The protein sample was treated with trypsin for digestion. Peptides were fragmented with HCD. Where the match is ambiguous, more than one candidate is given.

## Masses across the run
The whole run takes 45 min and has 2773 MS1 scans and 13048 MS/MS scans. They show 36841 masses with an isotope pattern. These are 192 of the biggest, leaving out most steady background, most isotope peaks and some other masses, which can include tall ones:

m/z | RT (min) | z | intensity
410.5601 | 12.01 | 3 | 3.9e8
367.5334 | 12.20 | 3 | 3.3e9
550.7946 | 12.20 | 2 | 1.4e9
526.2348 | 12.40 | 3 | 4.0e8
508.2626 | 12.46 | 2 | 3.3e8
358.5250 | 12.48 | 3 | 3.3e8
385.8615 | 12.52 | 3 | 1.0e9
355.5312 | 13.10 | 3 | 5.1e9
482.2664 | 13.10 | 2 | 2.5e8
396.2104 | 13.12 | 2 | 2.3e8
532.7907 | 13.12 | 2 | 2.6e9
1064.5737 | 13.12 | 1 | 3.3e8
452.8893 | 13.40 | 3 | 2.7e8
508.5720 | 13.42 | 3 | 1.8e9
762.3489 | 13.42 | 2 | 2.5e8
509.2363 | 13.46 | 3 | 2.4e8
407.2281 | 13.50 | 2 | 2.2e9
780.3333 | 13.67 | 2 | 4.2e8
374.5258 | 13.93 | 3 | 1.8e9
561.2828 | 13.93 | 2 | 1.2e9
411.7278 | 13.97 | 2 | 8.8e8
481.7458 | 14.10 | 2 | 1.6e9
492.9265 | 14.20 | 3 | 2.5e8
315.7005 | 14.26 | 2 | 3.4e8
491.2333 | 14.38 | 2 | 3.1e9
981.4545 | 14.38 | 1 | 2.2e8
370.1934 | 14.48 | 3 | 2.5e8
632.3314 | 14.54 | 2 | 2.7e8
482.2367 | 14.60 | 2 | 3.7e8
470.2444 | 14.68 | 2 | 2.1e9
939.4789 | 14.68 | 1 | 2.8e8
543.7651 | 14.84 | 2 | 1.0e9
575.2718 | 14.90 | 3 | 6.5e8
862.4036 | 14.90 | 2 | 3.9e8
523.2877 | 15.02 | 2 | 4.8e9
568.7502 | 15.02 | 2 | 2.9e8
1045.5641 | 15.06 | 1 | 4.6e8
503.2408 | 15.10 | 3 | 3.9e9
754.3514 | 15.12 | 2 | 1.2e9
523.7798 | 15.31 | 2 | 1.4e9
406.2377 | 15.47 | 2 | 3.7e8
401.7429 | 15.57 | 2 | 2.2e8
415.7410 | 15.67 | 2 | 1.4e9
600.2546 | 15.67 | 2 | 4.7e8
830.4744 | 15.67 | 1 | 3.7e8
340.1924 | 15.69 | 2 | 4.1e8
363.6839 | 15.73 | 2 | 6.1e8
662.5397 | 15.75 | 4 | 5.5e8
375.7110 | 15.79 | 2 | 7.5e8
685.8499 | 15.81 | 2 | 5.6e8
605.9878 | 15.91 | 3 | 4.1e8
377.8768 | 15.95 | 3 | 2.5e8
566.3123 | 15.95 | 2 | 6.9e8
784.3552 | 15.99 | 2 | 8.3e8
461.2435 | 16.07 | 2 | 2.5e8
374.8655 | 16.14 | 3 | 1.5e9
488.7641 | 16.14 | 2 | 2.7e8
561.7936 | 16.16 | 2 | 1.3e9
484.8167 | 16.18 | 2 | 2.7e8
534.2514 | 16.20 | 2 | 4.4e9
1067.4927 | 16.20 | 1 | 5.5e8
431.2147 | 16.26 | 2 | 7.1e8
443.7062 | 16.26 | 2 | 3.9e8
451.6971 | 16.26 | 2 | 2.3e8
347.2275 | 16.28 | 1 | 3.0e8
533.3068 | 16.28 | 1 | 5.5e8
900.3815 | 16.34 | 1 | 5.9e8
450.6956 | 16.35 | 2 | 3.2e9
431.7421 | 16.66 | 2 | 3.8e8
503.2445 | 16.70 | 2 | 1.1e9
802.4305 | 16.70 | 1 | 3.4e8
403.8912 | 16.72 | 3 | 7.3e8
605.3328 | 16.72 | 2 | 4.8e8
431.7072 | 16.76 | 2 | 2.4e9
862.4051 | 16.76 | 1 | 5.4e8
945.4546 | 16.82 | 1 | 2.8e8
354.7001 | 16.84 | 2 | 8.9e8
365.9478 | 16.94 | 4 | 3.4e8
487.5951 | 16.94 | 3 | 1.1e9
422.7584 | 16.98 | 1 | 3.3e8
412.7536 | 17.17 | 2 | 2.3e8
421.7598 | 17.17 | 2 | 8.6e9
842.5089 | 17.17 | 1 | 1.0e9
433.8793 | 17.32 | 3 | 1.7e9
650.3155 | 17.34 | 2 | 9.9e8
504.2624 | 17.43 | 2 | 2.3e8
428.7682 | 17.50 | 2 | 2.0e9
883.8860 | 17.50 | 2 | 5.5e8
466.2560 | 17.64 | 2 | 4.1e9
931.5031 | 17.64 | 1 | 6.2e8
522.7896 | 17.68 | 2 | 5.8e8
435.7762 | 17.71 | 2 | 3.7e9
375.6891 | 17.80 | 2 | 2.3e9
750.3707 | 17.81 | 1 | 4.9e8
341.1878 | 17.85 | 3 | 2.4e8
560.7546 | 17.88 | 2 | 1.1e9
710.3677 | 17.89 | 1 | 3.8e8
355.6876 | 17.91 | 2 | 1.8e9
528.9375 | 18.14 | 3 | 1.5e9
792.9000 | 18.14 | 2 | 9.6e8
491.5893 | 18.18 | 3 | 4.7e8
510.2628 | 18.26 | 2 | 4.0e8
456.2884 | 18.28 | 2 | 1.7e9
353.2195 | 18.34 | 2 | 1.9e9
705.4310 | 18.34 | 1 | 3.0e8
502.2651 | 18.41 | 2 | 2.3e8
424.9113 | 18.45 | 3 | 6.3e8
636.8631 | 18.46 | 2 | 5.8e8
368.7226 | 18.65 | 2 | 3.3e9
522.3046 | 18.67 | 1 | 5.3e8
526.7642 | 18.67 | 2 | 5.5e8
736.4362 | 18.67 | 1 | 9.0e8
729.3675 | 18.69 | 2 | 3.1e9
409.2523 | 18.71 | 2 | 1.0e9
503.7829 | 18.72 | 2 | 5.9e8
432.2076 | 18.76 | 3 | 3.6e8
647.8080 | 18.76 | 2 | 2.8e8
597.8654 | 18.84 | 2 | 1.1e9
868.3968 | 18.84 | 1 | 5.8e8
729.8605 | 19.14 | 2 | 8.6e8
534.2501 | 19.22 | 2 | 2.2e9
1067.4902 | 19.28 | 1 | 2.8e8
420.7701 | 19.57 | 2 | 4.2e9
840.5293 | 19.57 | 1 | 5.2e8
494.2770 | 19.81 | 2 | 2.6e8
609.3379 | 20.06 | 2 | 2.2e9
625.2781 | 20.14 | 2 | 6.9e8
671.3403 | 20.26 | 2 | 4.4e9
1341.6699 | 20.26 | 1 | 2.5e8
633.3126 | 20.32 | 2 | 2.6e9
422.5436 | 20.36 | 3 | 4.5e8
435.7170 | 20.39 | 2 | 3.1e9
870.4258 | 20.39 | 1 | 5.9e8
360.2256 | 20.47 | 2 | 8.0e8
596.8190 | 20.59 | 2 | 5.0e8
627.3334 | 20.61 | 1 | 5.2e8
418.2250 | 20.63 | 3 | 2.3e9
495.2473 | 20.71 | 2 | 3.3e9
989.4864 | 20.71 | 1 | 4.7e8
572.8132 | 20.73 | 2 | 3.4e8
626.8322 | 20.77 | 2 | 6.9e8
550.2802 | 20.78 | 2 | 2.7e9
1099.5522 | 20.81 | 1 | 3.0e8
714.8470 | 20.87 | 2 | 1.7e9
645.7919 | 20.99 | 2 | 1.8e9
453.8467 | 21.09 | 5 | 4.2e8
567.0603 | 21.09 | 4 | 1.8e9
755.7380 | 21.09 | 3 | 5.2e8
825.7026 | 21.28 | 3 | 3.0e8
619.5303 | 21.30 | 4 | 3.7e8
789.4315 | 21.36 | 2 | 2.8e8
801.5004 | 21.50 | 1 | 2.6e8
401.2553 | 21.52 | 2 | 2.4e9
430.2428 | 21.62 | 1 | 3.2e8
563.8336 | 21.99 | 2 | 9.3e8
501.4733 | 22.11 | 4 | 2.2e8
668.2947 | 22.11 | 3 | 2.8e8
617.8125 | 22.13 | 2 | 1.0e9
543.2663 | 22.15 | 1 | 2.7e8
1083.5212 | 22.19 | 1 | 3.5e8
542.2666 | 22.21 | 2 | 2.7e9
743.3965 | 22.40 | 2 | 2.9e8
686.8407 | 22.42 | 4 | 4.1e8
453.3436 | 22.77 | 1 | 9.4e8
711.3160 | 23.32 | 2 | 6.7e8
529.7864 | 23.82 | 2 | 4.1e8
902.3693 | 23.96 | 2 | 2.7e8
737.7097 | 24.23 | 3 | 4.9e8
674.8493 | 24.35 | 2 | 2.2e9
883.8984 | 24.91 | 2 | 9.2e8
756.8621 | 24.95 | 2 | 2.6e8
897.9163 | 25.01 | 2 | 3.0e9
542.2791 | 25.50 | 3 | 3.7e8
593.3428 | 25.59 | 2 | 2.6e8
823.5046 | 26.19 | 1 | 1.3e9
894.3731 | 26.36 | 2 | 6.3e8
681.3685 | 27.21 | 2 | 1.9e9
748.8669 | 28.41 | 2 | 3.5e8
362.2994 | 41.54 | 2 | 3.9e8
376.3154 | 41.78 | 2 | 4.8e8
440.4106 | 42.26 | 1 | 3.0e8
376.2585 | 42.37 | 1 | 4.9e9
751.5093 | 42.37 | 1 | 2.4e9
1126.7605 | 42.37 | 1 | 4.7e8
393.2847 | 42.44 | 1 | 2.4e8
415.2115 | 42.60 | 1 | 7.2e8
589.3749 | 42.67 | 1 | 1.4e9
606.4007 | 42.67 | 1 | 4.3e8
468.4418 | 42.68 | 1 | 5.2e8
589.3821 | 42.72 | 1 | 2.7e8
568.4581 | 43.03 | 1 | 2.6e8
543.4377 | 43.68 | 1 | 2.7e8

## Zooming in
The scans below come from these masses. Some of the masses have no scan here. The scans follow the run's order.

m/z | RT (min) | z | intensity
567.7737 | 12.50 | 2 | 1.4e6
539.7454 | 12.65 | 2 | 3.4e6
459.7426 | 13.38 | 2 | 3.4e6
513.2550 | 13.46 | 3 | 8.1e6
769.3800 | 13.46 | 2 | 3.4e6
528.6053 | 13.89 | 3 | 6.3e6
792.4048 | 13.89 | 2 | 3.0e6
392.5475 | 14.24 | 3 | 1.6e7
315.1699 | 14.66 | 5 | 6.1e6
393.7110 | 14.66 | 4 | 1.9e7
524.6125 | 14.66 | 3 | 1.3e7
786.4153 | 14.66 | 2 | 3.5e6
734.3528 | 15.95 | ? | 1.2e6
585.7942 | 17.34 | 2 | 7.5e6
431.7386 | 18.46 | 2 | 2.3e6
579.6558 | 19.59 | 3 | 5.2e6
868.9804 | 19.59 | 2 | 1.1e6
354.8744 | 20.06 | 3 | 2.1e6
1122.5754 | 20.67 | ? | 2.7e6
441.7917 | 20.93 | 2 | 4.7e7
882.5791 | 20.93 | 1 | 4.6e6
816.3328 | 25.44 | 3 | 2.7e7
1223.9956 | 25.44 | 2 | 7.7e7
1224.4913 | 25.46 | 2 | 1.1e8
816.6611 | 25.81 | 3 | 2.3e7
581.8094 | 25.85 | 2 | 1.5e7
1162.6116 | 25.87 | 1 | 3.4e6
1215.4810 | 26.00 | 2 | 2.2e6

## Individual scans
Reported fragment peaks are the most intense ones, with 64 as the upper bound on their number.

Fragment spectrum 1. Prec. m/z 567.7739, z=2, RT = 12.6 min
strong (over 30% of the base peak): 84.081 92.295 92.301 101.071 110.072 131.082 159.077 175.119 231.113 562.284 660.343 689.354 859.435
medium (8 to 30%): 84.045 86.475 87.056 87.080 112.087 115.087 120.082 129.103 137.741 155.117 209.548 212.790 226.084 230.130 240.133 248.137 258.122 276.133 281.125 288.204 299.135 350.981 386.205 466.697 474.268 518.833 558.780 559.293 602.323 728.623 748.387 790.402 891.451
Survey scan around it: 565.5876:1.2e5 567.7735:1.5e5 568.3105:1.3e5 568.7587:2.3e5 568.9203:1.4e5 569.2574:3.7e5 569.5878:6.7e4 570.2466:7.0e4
Putative IDs:
* ENTTSQGEIR (99%)
Assigned peaks: y6 689.354, y1 175.119, imm(Q) 101.071, imm(E-H2O) 84.045, y4 474.268, y7 790.402, y8 891.451, b2-H2O 226.084, y5 602.323, imm(N) 87.056, y2 288.204, imm(R-NH3) 112.087

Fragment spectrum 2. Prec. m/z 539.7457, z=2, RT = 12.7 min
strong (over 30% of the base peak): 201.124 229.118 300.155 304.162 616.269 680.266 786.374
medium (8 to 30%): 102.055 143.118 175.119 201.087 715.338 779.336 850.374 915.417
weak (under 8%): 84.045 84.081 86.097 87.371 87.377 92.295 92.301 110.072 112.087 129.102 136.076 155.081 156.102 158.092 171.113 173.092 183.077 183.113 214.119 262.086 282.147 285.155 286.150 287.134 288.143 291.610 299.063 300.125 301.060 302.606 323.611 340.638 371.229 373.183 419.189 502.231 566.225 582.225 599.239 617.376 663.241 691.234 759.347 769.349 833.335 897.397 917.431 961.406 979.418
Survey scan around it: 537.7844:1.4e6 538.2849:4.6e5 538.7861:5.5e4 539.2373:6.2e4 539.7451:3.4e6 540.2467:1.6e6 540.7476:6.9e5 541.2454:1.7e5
Putative IDs:
* VEAVNM[Oxidation]DER (99%)
Assigned peaks: b2 229.118, a2 201.124, y7-CH4SO 786.374, y2 304.162, y5-CH4SO 616.269, y5 680.266, b3 300.155, y7 850.374, y6-CH4SO 715.338, y1 175.119, imm(E) 102.055, int(AV-CO) 143.118, y8-CH4SO 915.417, y6 779.336, int(EA) 201.087, y3 419.189, y8 979.418, y5-NH3 663.241, int(AV) 171.113, imm(E-H2O) 84.045, y4 566.225, int(EA-CO) 173.092, y2-H2O 286.150, y5^2 340.638, int(EA-H2O) 183.077, y1-NH3 158.092, int(VN) 214.119, b3-H2O 282.147, y2-NH3 287.134, int(AVN) 285.155, imm(R-NH3) 112.087, int(NM[Oxidation]) 262.086, y8-H2O 961.406

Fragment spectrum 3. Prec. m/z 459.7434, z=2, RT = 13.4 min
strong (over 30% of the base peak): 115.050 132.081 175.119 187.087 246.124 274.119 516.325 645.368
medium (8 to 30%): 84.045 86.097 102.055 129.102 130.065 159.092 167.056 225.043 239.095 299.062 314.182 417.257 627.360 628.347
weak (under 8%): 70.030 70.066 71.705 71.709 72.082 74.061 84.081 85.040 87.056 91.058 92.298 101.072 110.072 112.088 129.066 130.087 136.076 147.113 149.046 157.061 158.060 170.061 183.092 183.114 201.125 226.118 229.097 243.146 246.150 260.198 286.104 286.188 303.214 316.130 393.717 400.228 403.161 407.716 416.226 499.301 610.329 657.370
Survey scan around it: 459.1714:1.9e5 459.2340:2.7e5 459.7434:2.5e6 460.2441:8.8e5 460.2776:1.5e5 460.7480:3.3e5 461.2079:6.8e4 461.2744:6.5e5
Putative IDs:
* SWEVNKR (99%)
Assigned peaks: a2 246.124, y5 645.368, b2 274.119, y4 516.325, y1 175.119, imm(W) 159.092, y3 417.257, imm(E) 102.055, y5-H2O 627.360, y5-NH3 628.347, y5-H2O^2 314.182, imm(E-H2O) 84.045, imm(K-NH3) 84.081, y2 303.214, y6^2 416.226, y3-NH3 400.228, b3 403.161, imm(V) 72.082, y2-NH3 286.188, y6-NH3^2 407.716, int(NK) 243.146, int(WE) 316.130, imm(N) 87.056, imm(R-NH3) 112.088, y4-NH3 499.301

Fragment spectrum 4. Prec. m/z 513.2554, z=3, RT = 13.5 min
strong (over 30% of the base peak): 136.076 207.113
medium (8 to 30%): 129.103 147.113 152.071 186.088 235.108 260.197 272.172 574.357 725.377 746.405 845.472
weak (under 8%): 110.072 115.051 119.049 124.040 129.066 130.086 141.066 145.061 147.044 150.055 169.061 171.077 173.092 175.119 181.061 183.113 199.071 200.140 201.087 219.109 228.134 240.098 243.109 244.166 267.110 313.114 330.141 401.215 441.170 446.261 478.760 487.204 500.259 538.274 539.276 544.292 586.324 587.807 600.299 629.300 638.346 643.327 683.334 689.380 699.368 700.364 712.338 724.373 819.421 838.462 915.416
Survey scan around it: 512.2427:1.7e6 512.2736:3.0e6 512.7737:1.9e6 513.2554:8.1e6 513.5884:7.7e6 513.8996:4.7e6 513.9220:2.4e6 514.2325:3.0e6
Putative IDs:
* YAESGGQVGDKGELK (99%)
Assigned peaks: imm(Y) 136.076, a2 207.113, y7 746.405, int(GQ) 186.088, b2 235.108, y1-H2O 129.103, y8 845.472, y1 147.113, y2 260.197, y5 574.357, y1-NH3 130.086, int(SGGQ) 330.141, int(GGQ) 243.109, int(AE-CO) 173.092, int(AE) 201.087, y4 446.261, y12^2 587.807, int(SG) 145.061, y11^2 544.292, int(QV-CO) 200.140, int(QV) 228.134, int(GG) 115.051, y9-NH3^2 478.760, y6 689.380, y13-H2O^2 643.327

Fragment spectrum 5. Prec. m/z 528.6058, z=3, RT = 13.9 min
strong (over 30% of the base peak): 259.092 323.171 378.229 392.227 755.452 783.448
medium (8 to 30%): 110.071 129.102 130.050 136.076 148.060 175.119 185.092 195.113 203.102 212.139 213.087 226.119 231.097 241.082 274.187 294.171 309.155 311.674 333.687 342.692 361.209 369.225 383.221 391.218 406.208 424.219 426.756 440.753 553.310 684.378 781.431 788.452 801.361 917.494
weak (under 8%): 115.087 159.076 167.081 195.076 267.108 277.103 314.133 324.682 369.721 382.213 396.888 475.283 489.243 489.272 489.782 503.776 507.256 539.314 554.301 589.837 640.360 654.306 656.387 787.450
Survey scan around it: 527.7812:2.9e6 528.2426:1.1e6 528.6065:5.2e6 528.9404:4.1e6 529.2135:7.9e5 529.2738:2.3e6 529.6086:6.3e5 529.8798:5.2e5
Putative IDs:
* RKPSGTGVPPQTTEE (99%)
Assigned peaks: b8^2 392.227, b8 783.448, a8 755.452, y2-H2O 259.092, int(PPQ) 323.171, b9^2 440.753, b7 684.378, b8-H2O^2 383.221, y1 148.060, y7 801.361, int(TE) 231.097, int(PS) 185.092, y1-H2O 130.050, int(PQ) 226.119, b11^2 553.310, int(TT) 203.102, b7-H2O^2 333.687, int(PPQT) 424.219, int(PP) 195.113, b7^2 342.692, int(TE-H2O) 213.087, int(PS-H2O) 167.081, y2 277.103, a7 656.387, int(PPQTTE) 654.306, int(GT) 159.076

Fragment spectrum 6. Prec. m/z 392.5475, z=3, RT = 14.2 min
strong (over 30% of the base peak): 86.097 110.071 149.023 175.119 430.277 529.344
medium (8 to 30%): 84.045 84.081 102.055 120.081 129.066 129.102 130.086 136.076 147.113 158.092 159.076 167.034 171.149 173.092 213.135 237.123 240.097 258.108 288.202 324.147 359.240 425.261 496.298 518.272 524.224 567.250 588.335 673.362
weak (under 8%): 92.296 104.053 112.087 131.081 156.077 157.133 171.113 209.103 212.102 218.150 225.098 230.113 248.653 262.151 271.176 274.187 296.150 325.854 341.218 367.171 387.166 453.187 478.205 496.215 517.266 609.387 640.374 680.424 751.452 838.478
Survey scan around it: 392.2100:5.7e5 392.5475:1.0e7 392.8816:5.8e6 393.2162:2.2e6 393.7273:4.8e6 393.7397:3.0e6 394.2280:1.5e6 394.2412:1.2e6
Putative IDs:
* AEHSAALAHIR (99%)
Assigned peaks: imm(H) 110.071, imm(L/I) 86.097, y1 175.119, y2 288.202, y4 496.298, y3^2 213.135, y3 425.261, imm(E-H2O) 84.045, imm(E) 102.055, a2 173.092, y1-NH3 158.092, b6 567.250, int(SA) 159.076, y4^2 248.653, int(SAA) 230.113, y6 680.424, int(SAA-H2O) 212.102, y5 609.387, y2-NH3 271.176, int(SA-CO) 131.081, int(HSAA) 367.171, int(HS) 225.098, int(AH) 209.103, b5-H2O 478.205, b5 496.215, y7 751.452, y9^3 325.854, imm(R-NH3) 112.087

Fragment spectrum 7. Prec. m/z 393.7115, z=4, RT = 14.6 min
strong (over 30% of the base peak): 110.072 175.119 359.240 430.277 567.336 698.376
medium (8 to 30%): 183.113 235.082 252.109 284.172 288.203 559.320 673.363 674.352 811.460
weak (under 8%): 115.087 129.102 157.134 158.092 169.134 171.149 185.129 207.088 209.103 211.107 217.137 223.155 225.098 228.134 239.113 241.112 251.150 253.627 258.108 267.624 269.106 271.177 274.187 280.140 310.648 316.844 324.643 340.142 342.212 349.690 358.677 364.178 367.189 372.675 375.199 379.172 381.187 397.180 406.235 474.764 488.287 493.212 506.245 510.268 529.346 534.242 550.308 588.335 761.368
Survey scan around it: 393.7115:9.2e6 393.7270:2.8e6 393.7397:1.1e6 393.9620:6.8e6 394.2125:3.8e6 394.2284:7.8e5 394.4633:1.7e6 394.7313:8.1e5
Putative IDs:
* LNHSATHLMHAALR (99%)
Assigned peaks: imm(H) 110.072, y4 430.277, y3 359.240, y5 567.336, y6 698.376, y1 175.119, y5^2 284.172, y7 811.460, y2 288.203, int(NH) 252.109, y2-NH3 271.177, y1-NH3 158.092, y8^2 474.764, b2-NH3 211.107, int(MH) 269.106, b7^2 381.187, int(HA) 209.103, y6^2 349.690, b2 228.134, int(HL-CO) 223.155, int(TH) 239.113, int(HL) 251.150, b7-NH3^2 372.675, int(HSAT) 397.180, int(AL-CO) 157.134, y7^2 406.235, int(HS-H2O) 207.088, int(HS) 225.098, b7 761.368, int(HAA) 280.140, int(AL) 185.129, y8^3 316.844, int(MH-CO) 241.112, int(MHA) 340.142, y3-NH3 342.212, y5-NH3 550.308

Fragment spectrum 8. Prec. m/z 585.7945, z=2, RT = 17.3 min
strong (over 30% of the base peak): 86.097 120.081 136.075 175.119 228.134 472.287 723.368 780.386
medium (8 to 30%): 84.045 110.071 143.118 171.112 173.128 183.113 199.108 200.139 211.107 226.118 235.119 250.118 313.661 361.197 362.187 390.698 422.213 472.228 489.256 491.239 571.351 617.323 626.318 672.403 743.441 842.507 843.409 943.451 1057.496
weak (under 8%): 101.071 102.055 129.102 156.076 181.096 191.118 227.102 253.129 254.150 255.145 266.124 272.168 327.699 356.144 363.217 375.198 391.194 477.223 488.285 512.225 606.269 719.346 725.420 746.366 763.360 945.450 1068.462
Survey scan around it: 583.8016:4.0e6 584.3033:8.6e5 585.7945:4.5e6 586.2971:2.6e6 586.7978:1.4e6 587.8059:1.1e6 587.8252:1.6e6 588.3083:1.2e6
Putative IDs:
* LNYGPHQWR (99%)
Assigned peaks: imm(L/I) 86.097, y6 780.386, b2 228.134, y1 175.119, imm(Y) 136.075, y5 723.368, y3 489.256, y5^2 362.187, y7 943.451, y6^2 390.698, y7^2 472.228, y4^2 313.661, y2 361.197, b2-NH3 211.107, y4 626.318, imm(Q-NH3) 84.045, imm(H) 110.071, int(PH) 235.119, a2 200.139, y8 1057.496, b3 391.194, imm(Q) 101.071, y6-NH3 763.360, int(HQ) 266.124

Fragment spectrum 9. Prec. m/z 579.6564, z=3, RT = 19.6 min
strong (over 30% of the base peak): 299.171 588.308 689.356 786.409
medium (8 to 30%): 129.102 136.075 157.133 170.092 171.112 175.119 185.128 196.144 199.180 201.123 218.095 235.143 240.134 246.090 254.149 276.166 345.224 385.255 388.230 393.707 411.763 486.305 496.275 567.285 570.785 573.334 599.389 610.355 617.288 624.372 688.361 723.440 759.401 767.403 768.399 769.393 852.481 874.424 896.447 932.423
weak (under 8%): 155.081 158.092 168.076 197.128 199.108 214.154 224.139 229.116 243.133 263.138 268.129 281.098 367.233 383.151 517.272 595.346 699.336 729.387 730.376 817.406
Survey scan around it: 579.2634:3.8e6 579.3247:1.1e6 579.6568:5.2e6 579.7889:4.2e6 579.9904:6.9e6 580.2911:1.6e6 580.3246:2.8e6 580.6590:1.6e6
Putative IDs:
* VEKPGVLEVPTAENVR (99%)
Assigned peaks: y7 786.409, y6 689.356, y5 588.308, y1 175.119, y7^2 393.707, int(PGVLE) 496.275, y7-H2O 768.399, int(PGV) 254.149, b8 852.481, a2 201.123, b7 723.440, y3 388.230, b6 610.355, y4 517.272, b2 229.116, int(PGVL) 367.233, int(PGVLEV) 595.346, y1-NH3 158.092

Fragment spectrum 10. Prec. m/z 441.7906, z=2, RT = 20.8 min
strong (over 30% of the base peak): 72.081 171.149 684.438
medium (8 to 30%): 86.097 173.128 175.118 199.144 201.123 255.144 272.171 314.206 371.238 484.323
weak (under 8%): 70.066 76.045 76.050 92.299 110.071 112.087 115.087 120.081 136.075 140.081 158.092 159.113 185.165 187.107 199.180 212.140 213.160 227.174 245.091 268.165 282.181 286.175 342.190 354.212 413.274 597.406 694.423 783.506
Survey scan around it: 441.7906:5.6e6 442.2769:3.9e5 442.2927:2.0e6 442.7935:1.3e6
Putative IDs:
* VVSLIVPR (99%)
Assigned peaks: imm(V) 72.081, a2 171.149, y6 684.438, imm(L/I) 86.097, b2 199.144, y4 484.323, y2-NH3 255.144, int(SL-CO) 173.128, y2 272.171, int(SLI) 314.206, y3 371.238, int(SL) 201.123, y1 175.118, imm(P) 70.066, y5 597.406, b3-H2O 268.165, b3 286.175, y3-NH3 354.212, imm(R-NH3) 112.087, y7 783.506, int(VS) 187.107, y1-NH3 158.092, int(VSLI) 413.274, int(LI-CO) 199.180, int(IV-CO) 185.165, int(LI) 227.174, int(IV) 213.160, int(VS-CO) 159.113

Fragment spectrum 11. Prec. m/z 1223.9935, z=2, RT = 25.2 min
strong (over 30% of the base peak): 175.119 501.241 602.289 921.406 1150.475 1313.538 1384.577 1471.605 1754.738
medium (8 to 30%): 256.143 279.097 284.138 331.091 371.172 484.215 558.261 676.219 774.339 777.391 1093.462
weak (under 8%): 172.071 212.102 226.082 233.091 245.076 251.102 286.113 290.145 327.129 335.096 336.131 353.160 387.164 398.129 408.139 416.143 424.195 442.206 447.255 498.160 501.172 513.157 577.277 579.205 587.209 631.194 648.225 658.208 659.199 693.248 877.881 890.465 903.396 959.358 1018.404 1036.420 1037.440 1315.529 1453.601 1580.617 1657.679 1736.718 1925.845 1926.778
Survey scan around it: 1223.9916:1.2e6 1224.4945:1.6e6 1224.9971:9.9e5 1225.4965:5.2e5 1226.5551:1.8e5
Putative IDs:
* YDENGNPWSAYGGDFGDTPNDR (99%)
Assigned peaks: y5 602.289, y16 1754.738, y14 1471.605, y8 921.406, y11 1150.475, y12 1313.538, y4 501.241, y1 175.119, y13 1384.577, int(PW) 284.138, y10 1093.462, y4-NH3 484.215, int(PW-CO) 256.143, y7 774.339, b6-NH3 676.219, b2 279.097, int(PWS) 371.172, y15 1657.679, a2 251.102, int(DE) 245.076, int(NGN) 286.113, int(PWS-H2O) 353.160, b6 693.248, y16-H2O 1736.718, b5 579.205, y14-H2O 1453.601, y2 290.145, y16^2 877.881, b3 408.139, y8-H2O 903.396, int(PWSA) 442.206, b8-NH3 959.358, y3-NH3 387.164, int(NG) 172.071, int(DENG) 416.143, int(NP) 212.102, int(PND) 327.129

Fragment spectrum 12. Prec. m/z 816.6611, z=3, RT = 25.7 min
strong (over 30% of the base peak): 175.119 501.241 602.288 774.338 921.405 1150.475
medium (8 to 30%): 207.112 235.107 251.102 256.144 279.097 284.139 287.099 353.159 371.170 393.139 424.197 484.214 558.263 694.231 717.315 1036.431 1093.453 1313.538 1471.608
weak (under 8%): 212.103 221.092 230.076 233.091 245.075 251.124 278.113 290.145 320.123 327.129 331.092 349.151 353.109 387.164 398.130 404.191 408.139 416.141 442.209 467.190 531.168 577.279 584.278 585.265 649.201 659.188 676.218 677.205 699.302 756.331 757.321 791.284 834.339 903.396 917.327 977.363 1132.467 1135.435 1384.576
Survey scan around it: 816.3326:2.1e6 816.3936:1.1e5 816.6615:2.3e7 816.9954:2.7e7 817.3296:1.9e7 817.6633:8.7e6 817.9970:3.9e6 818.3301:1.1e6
Relative to scan 11, this peptide measures about 0.99 Da heavier. Recurring here: that scan's y5, y7, y8, y10, y11, y12, y13 and y14. Moved by the same mass: that scan's b6 to 694.231.
Putative IDs:
* YDEN[Deamidated]GNPWSAYGGDFGDTPNDR (80%)
* YDENGN[Deamidated]PWSAYGGDFGDTPNDR (15%)
The fragments leave the site open.
Assigned peaks (first sequence): y5 602.288, y7 774.338, y4 501.241, y11 1150.475, y8 921.405, y1 175.119, int(PW) 284.139, y6 717.315, int(PW-CO) 256.144, y12 1313.538, b2 279.097, y10 1093.453, y4-NH3 484.214, b6 694.231, int(YGGD) 393.139, y14 1471.608, int(AY) 235.107, y9 1036.431, int(AY-CO) 207.112, a2 251.102, int(PWS) 371.170, int(N[Deamidated]GN) 287.099, int(PWS-H2O) 353.159, y2 290.145, int(ND) 230.076, y13 1384.576, y7-H2O 756.331, int(YG) 221.092, b6-NH3 677.205, y11-H2O 1132.467, int(PWSA) 442.209, b6-H2O 676.218, int(GDF) 320.123, b3 408.139, int(YGG) 278.113, int(DE) 245.075, b10 1135.435, y5-NH3 585.265, int(EN[Deamidated]GN) 416.141, y3-NH3 387.164, int(PND) 327.129, y6-H2O 699.302, y3 404.191, b7 791.284, int(NP) 212.103, int(AYGG) 349.151, y8-H2O 903.396, y5-H2O 584.278, y4^2 251.124, b8 977.363

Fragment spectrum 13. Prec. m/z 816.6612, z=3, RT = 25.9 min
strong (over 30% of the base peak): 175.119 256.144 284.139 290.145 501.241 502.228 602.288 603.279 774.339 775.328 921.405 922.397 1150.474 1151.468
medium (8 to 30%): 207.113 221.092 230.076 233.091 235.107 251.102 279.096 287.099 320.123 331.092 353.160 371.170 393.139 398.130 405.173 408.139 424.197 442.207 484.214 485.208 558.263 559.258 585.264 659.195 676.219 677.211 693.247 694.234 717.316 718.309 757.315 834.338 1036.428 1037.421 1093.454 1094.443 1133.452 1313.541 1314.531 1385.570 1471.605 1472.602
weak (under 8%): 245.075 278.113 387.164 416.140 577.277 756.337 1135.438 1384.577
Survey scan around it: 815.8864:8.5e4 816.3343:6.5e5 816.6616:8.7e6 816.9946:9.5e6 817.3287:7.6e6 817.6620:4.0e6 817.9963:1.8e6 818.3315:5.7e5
Compared with scan 11, the neutral mass is about 0.99 Da heavier. The peaks in common include scan 11's y5, y7, y8, y10, y11, y12, y13 and y14. Shifted by that mass: scan 11's b6 to 694.234.
Putative IDs:
* YDEN[Deamidated]GNPWSAYGGDFGDTPNDR (80%)
* YDENGN[Deamidated]PWSAYGGDFGDTPNDR (20%)
The fragments leave the site open.
Assigned peaks (first sequence): y5 602.288, y2 290.145, y1 175.119, y11 isotope 1151.468, y7 774.339, y4 501.241, y11 1150.474, y8 921.405, int(PW) 284.139, int(PW-CO) 256.144, b2 279.096, y6 717.316, y10 1093.454, int(YGGD) 393.139, b6 694.234, int(PWS) 371.170, y4-NH3 484.214, b6-H2O 676.219, int(AY) 235.107, int(PWSA) 442.207, int(AY-CO) 207.113, a2 251.102, int(PWS-H2O) 353.160, y12 1313.541, int(ND) 230.076, b6-NH3 677.211, int(N[Deamidated]GN) 287.099, y14 1471.605, y9 1036.428, y13 isotope 1385.570, int(YG) 221.092, b3 408.139, y11-NH3 1133.452, int(GDF) 320.123, y5-NH3 585.264, y7-NH3 757.315, y13 1384.577, b10 1135.438, int(YGG) 278.113, int(DE) 245.075, int(EN[Deamidated]GN) 416.140, y3-NH3 387.164

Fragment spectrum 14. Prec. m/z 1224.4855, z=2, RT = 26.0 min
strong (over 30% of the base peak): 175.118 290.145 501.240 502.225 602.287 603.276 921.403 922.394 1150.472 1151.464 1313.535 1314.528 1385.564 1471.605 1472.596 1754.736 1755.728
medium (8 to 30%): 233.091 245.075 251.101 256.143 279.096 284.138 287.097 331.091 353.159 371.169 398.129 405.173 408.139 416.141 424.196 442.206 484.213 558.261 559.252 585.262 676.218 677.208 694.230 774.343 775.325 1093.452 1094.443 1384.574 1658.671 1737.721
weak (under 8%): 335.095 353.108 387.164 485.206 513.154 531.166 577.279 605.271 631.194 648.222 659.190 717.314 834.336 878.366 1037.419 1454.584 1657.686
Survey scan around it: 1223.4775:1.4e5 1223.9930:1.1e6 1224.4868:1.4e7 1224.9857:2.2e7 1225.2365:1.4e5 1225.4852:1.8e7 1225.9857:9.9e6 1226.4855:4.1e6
Compared with scan 11, the neutral mass is about 0.98 Da heavier. Recurring here: that scan's y8, y10, y11, y12, y13, y14, y15 and y16. Moved by the same mass: scan 11's b6 to 694.230.
Putative IDs:
* YDEN[Deamidated]GNPWSAYGGDFGDTPNDR (85%)
* YDENGN[Deamidated]PWSAYGGDFGDTPNDR (10%)
The fragments leave the site open.
Assigned peaks (first sequence): y2 290.145, y5 602.287, y16 isotope 1755.728, y14 isotope 1472.596, y12 isotope 1314.528, y1 175.118, y11 1150.472, y12 1313.535, y8 921.403, y14 1471.605, y16 1754.736, y4 501.240, int(PW) 284.138, int(PW-CO) 256.143, y13 1384.574, b2 279.096, int(PWS) 371.169, y4-NH3 484.213, int(PWSA) 442.206, b6 694.230, int(N[Deamidated]GN) 287.097, b6-H2O 676.218, int(PWS-H2O) 353.159, y7 774.343, y5-NH3 585.262, int(DE) 245.075, y10 1093.452, b6-NH3 677.208, int(EN[Deamidated]GN) 416.141, y16-NH3 1737.721, b3 408.139, a2 251.101, y14-NH3 1454.584, y15 1657.686, y3-NH3 387.164, int(PWSAY) 605.271, y6 717.314

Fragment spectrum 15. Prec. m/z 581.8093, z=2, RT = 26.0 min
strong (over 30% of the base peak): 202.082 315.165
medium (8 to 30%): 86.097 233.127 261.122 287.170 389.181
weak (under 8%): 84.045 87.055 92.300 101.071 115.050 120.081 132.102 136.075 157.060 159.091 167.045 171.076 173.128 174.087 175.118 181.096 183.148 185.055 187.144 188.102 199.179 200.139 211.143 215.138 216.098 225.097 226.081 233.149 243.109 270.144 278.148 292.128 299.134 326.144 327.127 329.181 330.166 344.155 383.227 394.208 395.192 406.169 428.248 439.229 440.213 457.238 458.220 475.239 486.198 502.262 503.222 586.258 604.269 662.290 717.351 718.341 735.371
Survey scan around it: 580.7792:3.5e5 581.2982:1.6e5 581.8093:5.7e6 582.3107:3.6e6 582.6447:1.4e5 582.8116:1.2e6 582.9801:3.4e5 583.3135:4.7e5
Putative IDs:
* SNILPYQNTL (99%)
Assigned peaks: b2 202.082, b3 315.165, imm(L/I) 86.097, int(PYQ) 389.181, int(PY) 261.122, int(PY-CO) 233.127, a3 287.170, imm(Y) 136.075, b2-NH3 185.055, imm(Q) 101.071, int(PYQN) 503.222, int(QN) 243.109, y1 132.102, y2 233.149, int(YQ) 292.128, a2 174.087, int(NT) 216.098, y4-H2O 457.238, y6-NH3 718.341, y6 735.371, y3-H2O 329.181, imm(Q-NH3) 84.045, y2-H2O 215.138, imm(N) 87.055, y6-H2O 717.351, int(NT-CO) 188.102, int(PYQNT) 604.269, b4 428.248, int(LP) 211.143, int(QNT-H2O) 326.144, int(YQN) 406.169, int(QNT) 344.155, y3-NH3 330.166, int(LP-CO) 183.148, int(LPYQ) 502.262, y4-NH3 458.220

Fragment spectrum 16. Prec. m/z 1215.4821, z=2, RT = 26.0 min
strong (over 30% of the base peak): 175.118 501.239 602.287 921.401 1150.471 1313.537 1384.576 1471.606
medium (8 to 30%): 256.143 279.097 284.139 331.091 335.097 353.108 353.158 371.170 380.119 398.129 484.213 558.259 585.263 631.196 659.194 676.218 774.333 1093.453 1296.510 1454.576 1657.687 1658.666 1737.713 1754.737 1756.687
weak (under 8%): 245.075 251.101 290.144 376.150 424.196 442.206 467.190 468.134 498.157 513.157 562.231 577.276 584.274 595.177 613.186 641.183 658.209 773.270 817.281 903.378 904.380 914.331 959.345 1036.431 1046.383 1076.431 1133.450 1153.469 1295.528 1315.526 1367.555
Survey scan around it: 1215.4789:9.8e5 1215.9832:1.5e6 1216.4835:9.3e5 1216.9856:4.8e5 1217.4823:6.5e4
Putative IDs:
* YDEN[Ammonia-loss]GNPWSAYGGDFGDTPNDR (35%)
* YDENGN[Ammonia-loss]PWSAYGGDFGDTPNDR (35%)
* none of these (30%)
The fragments leave the site open.
Assigned peaks (first sequence): y5 602.287, y11 1150.471, y14 1471.606, y12 1313.537, y4 501.239, y8 921.401, y1 175.118, y13 1384.576, int(PW-CO) 256.143, y16 1754.737, int(PW) 284.139, b6-NH3 659.194, y4-NH3 484.213, y15 1657.687, y5-NH3 585.263, y10 1093.453, b6 676.218, y14-NH3 1454.576, b2 279.097, int(PWS) 371.170, int(EN[Ammonia-loss]GN) 398.129, y7 774.333, y16-NH3 1737.713, y12-NH3 1296.510, int(PWS-H2O) 353.158, y8-NH3 904.380, y5-H2O 584.274, y9 1036.431, y11-NH3 1133.450, int(DE) 245.075, y2 290.144, y12-H2O 1295.528, b6-H2O 658.209, y13-NH3 1367.555, a2 251.101, b7 773.270, b9 1046.383, int(PWSA) 442.206, y20^2 1076.431, b8 959.345

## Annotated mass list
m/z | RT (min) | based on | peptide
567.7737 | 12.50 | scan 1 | ENTTSQGEIR
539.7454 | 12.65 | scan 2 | VEAVNM[Oxidation]DER
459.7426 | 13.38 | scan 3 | SWEVNKR
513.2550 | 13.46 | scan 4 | YAESGGQVGDKGELK
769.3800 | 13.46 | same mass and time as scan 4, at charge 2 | YAESGGQVGDKGELK
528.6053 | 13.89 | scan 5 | RKPSGTGVPPQTTEE
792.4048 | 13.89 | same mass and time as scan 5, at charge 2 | RKPSGTGVPPQTTEE
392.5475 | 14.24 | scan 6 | AEHSAALAHIR
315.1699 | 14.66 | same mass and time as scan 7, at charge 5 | LNHSATHLMHAALR
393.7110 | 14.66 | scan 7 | LNHSATHLMHAALR
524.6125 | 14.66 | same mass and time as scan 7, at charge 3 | LNHSATHLMHAALR
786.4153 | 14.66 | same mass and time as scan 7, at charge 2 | LNHSATHLMHAALR
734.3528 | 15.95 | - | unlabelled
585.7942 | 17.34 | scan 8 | LNYGPHQWR
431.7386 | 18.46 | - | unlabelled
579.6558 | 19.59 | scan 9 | VEKPGVLEVPTAENVR
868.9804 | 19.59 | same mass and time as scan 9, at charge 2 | VEKPGVLEVPTAENVR
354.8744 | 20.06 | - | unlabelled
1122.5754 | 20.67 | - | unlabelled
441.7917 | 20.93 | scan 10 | VVSLIVPR
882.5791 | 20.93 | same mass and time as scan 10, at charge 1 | VVSLIVPR
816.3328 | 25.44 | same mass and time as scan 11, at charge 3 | YDENGNPWSAYGGDFGDTPNDR
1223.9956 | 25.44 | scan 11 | YDENGNPWSAYGGDFGDTPNDR
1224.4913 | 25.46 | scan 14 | YDEN[Deamidated]GNPWSAYGGDFGDTPNDR (site uncertain)
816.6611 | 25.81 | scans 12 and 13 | YDEN[Deamidated]GNPWSAYGGDFGDTPNDR (site uncertain)
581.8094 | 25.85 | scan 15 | SNILPYQNTL
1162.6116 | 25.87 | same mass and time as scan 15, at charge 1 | SNILPYQNTL
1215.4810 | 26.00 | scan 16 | YDEN[Ammonia-loss]GNPWSAYGGDFGDTPNDR (only a guess)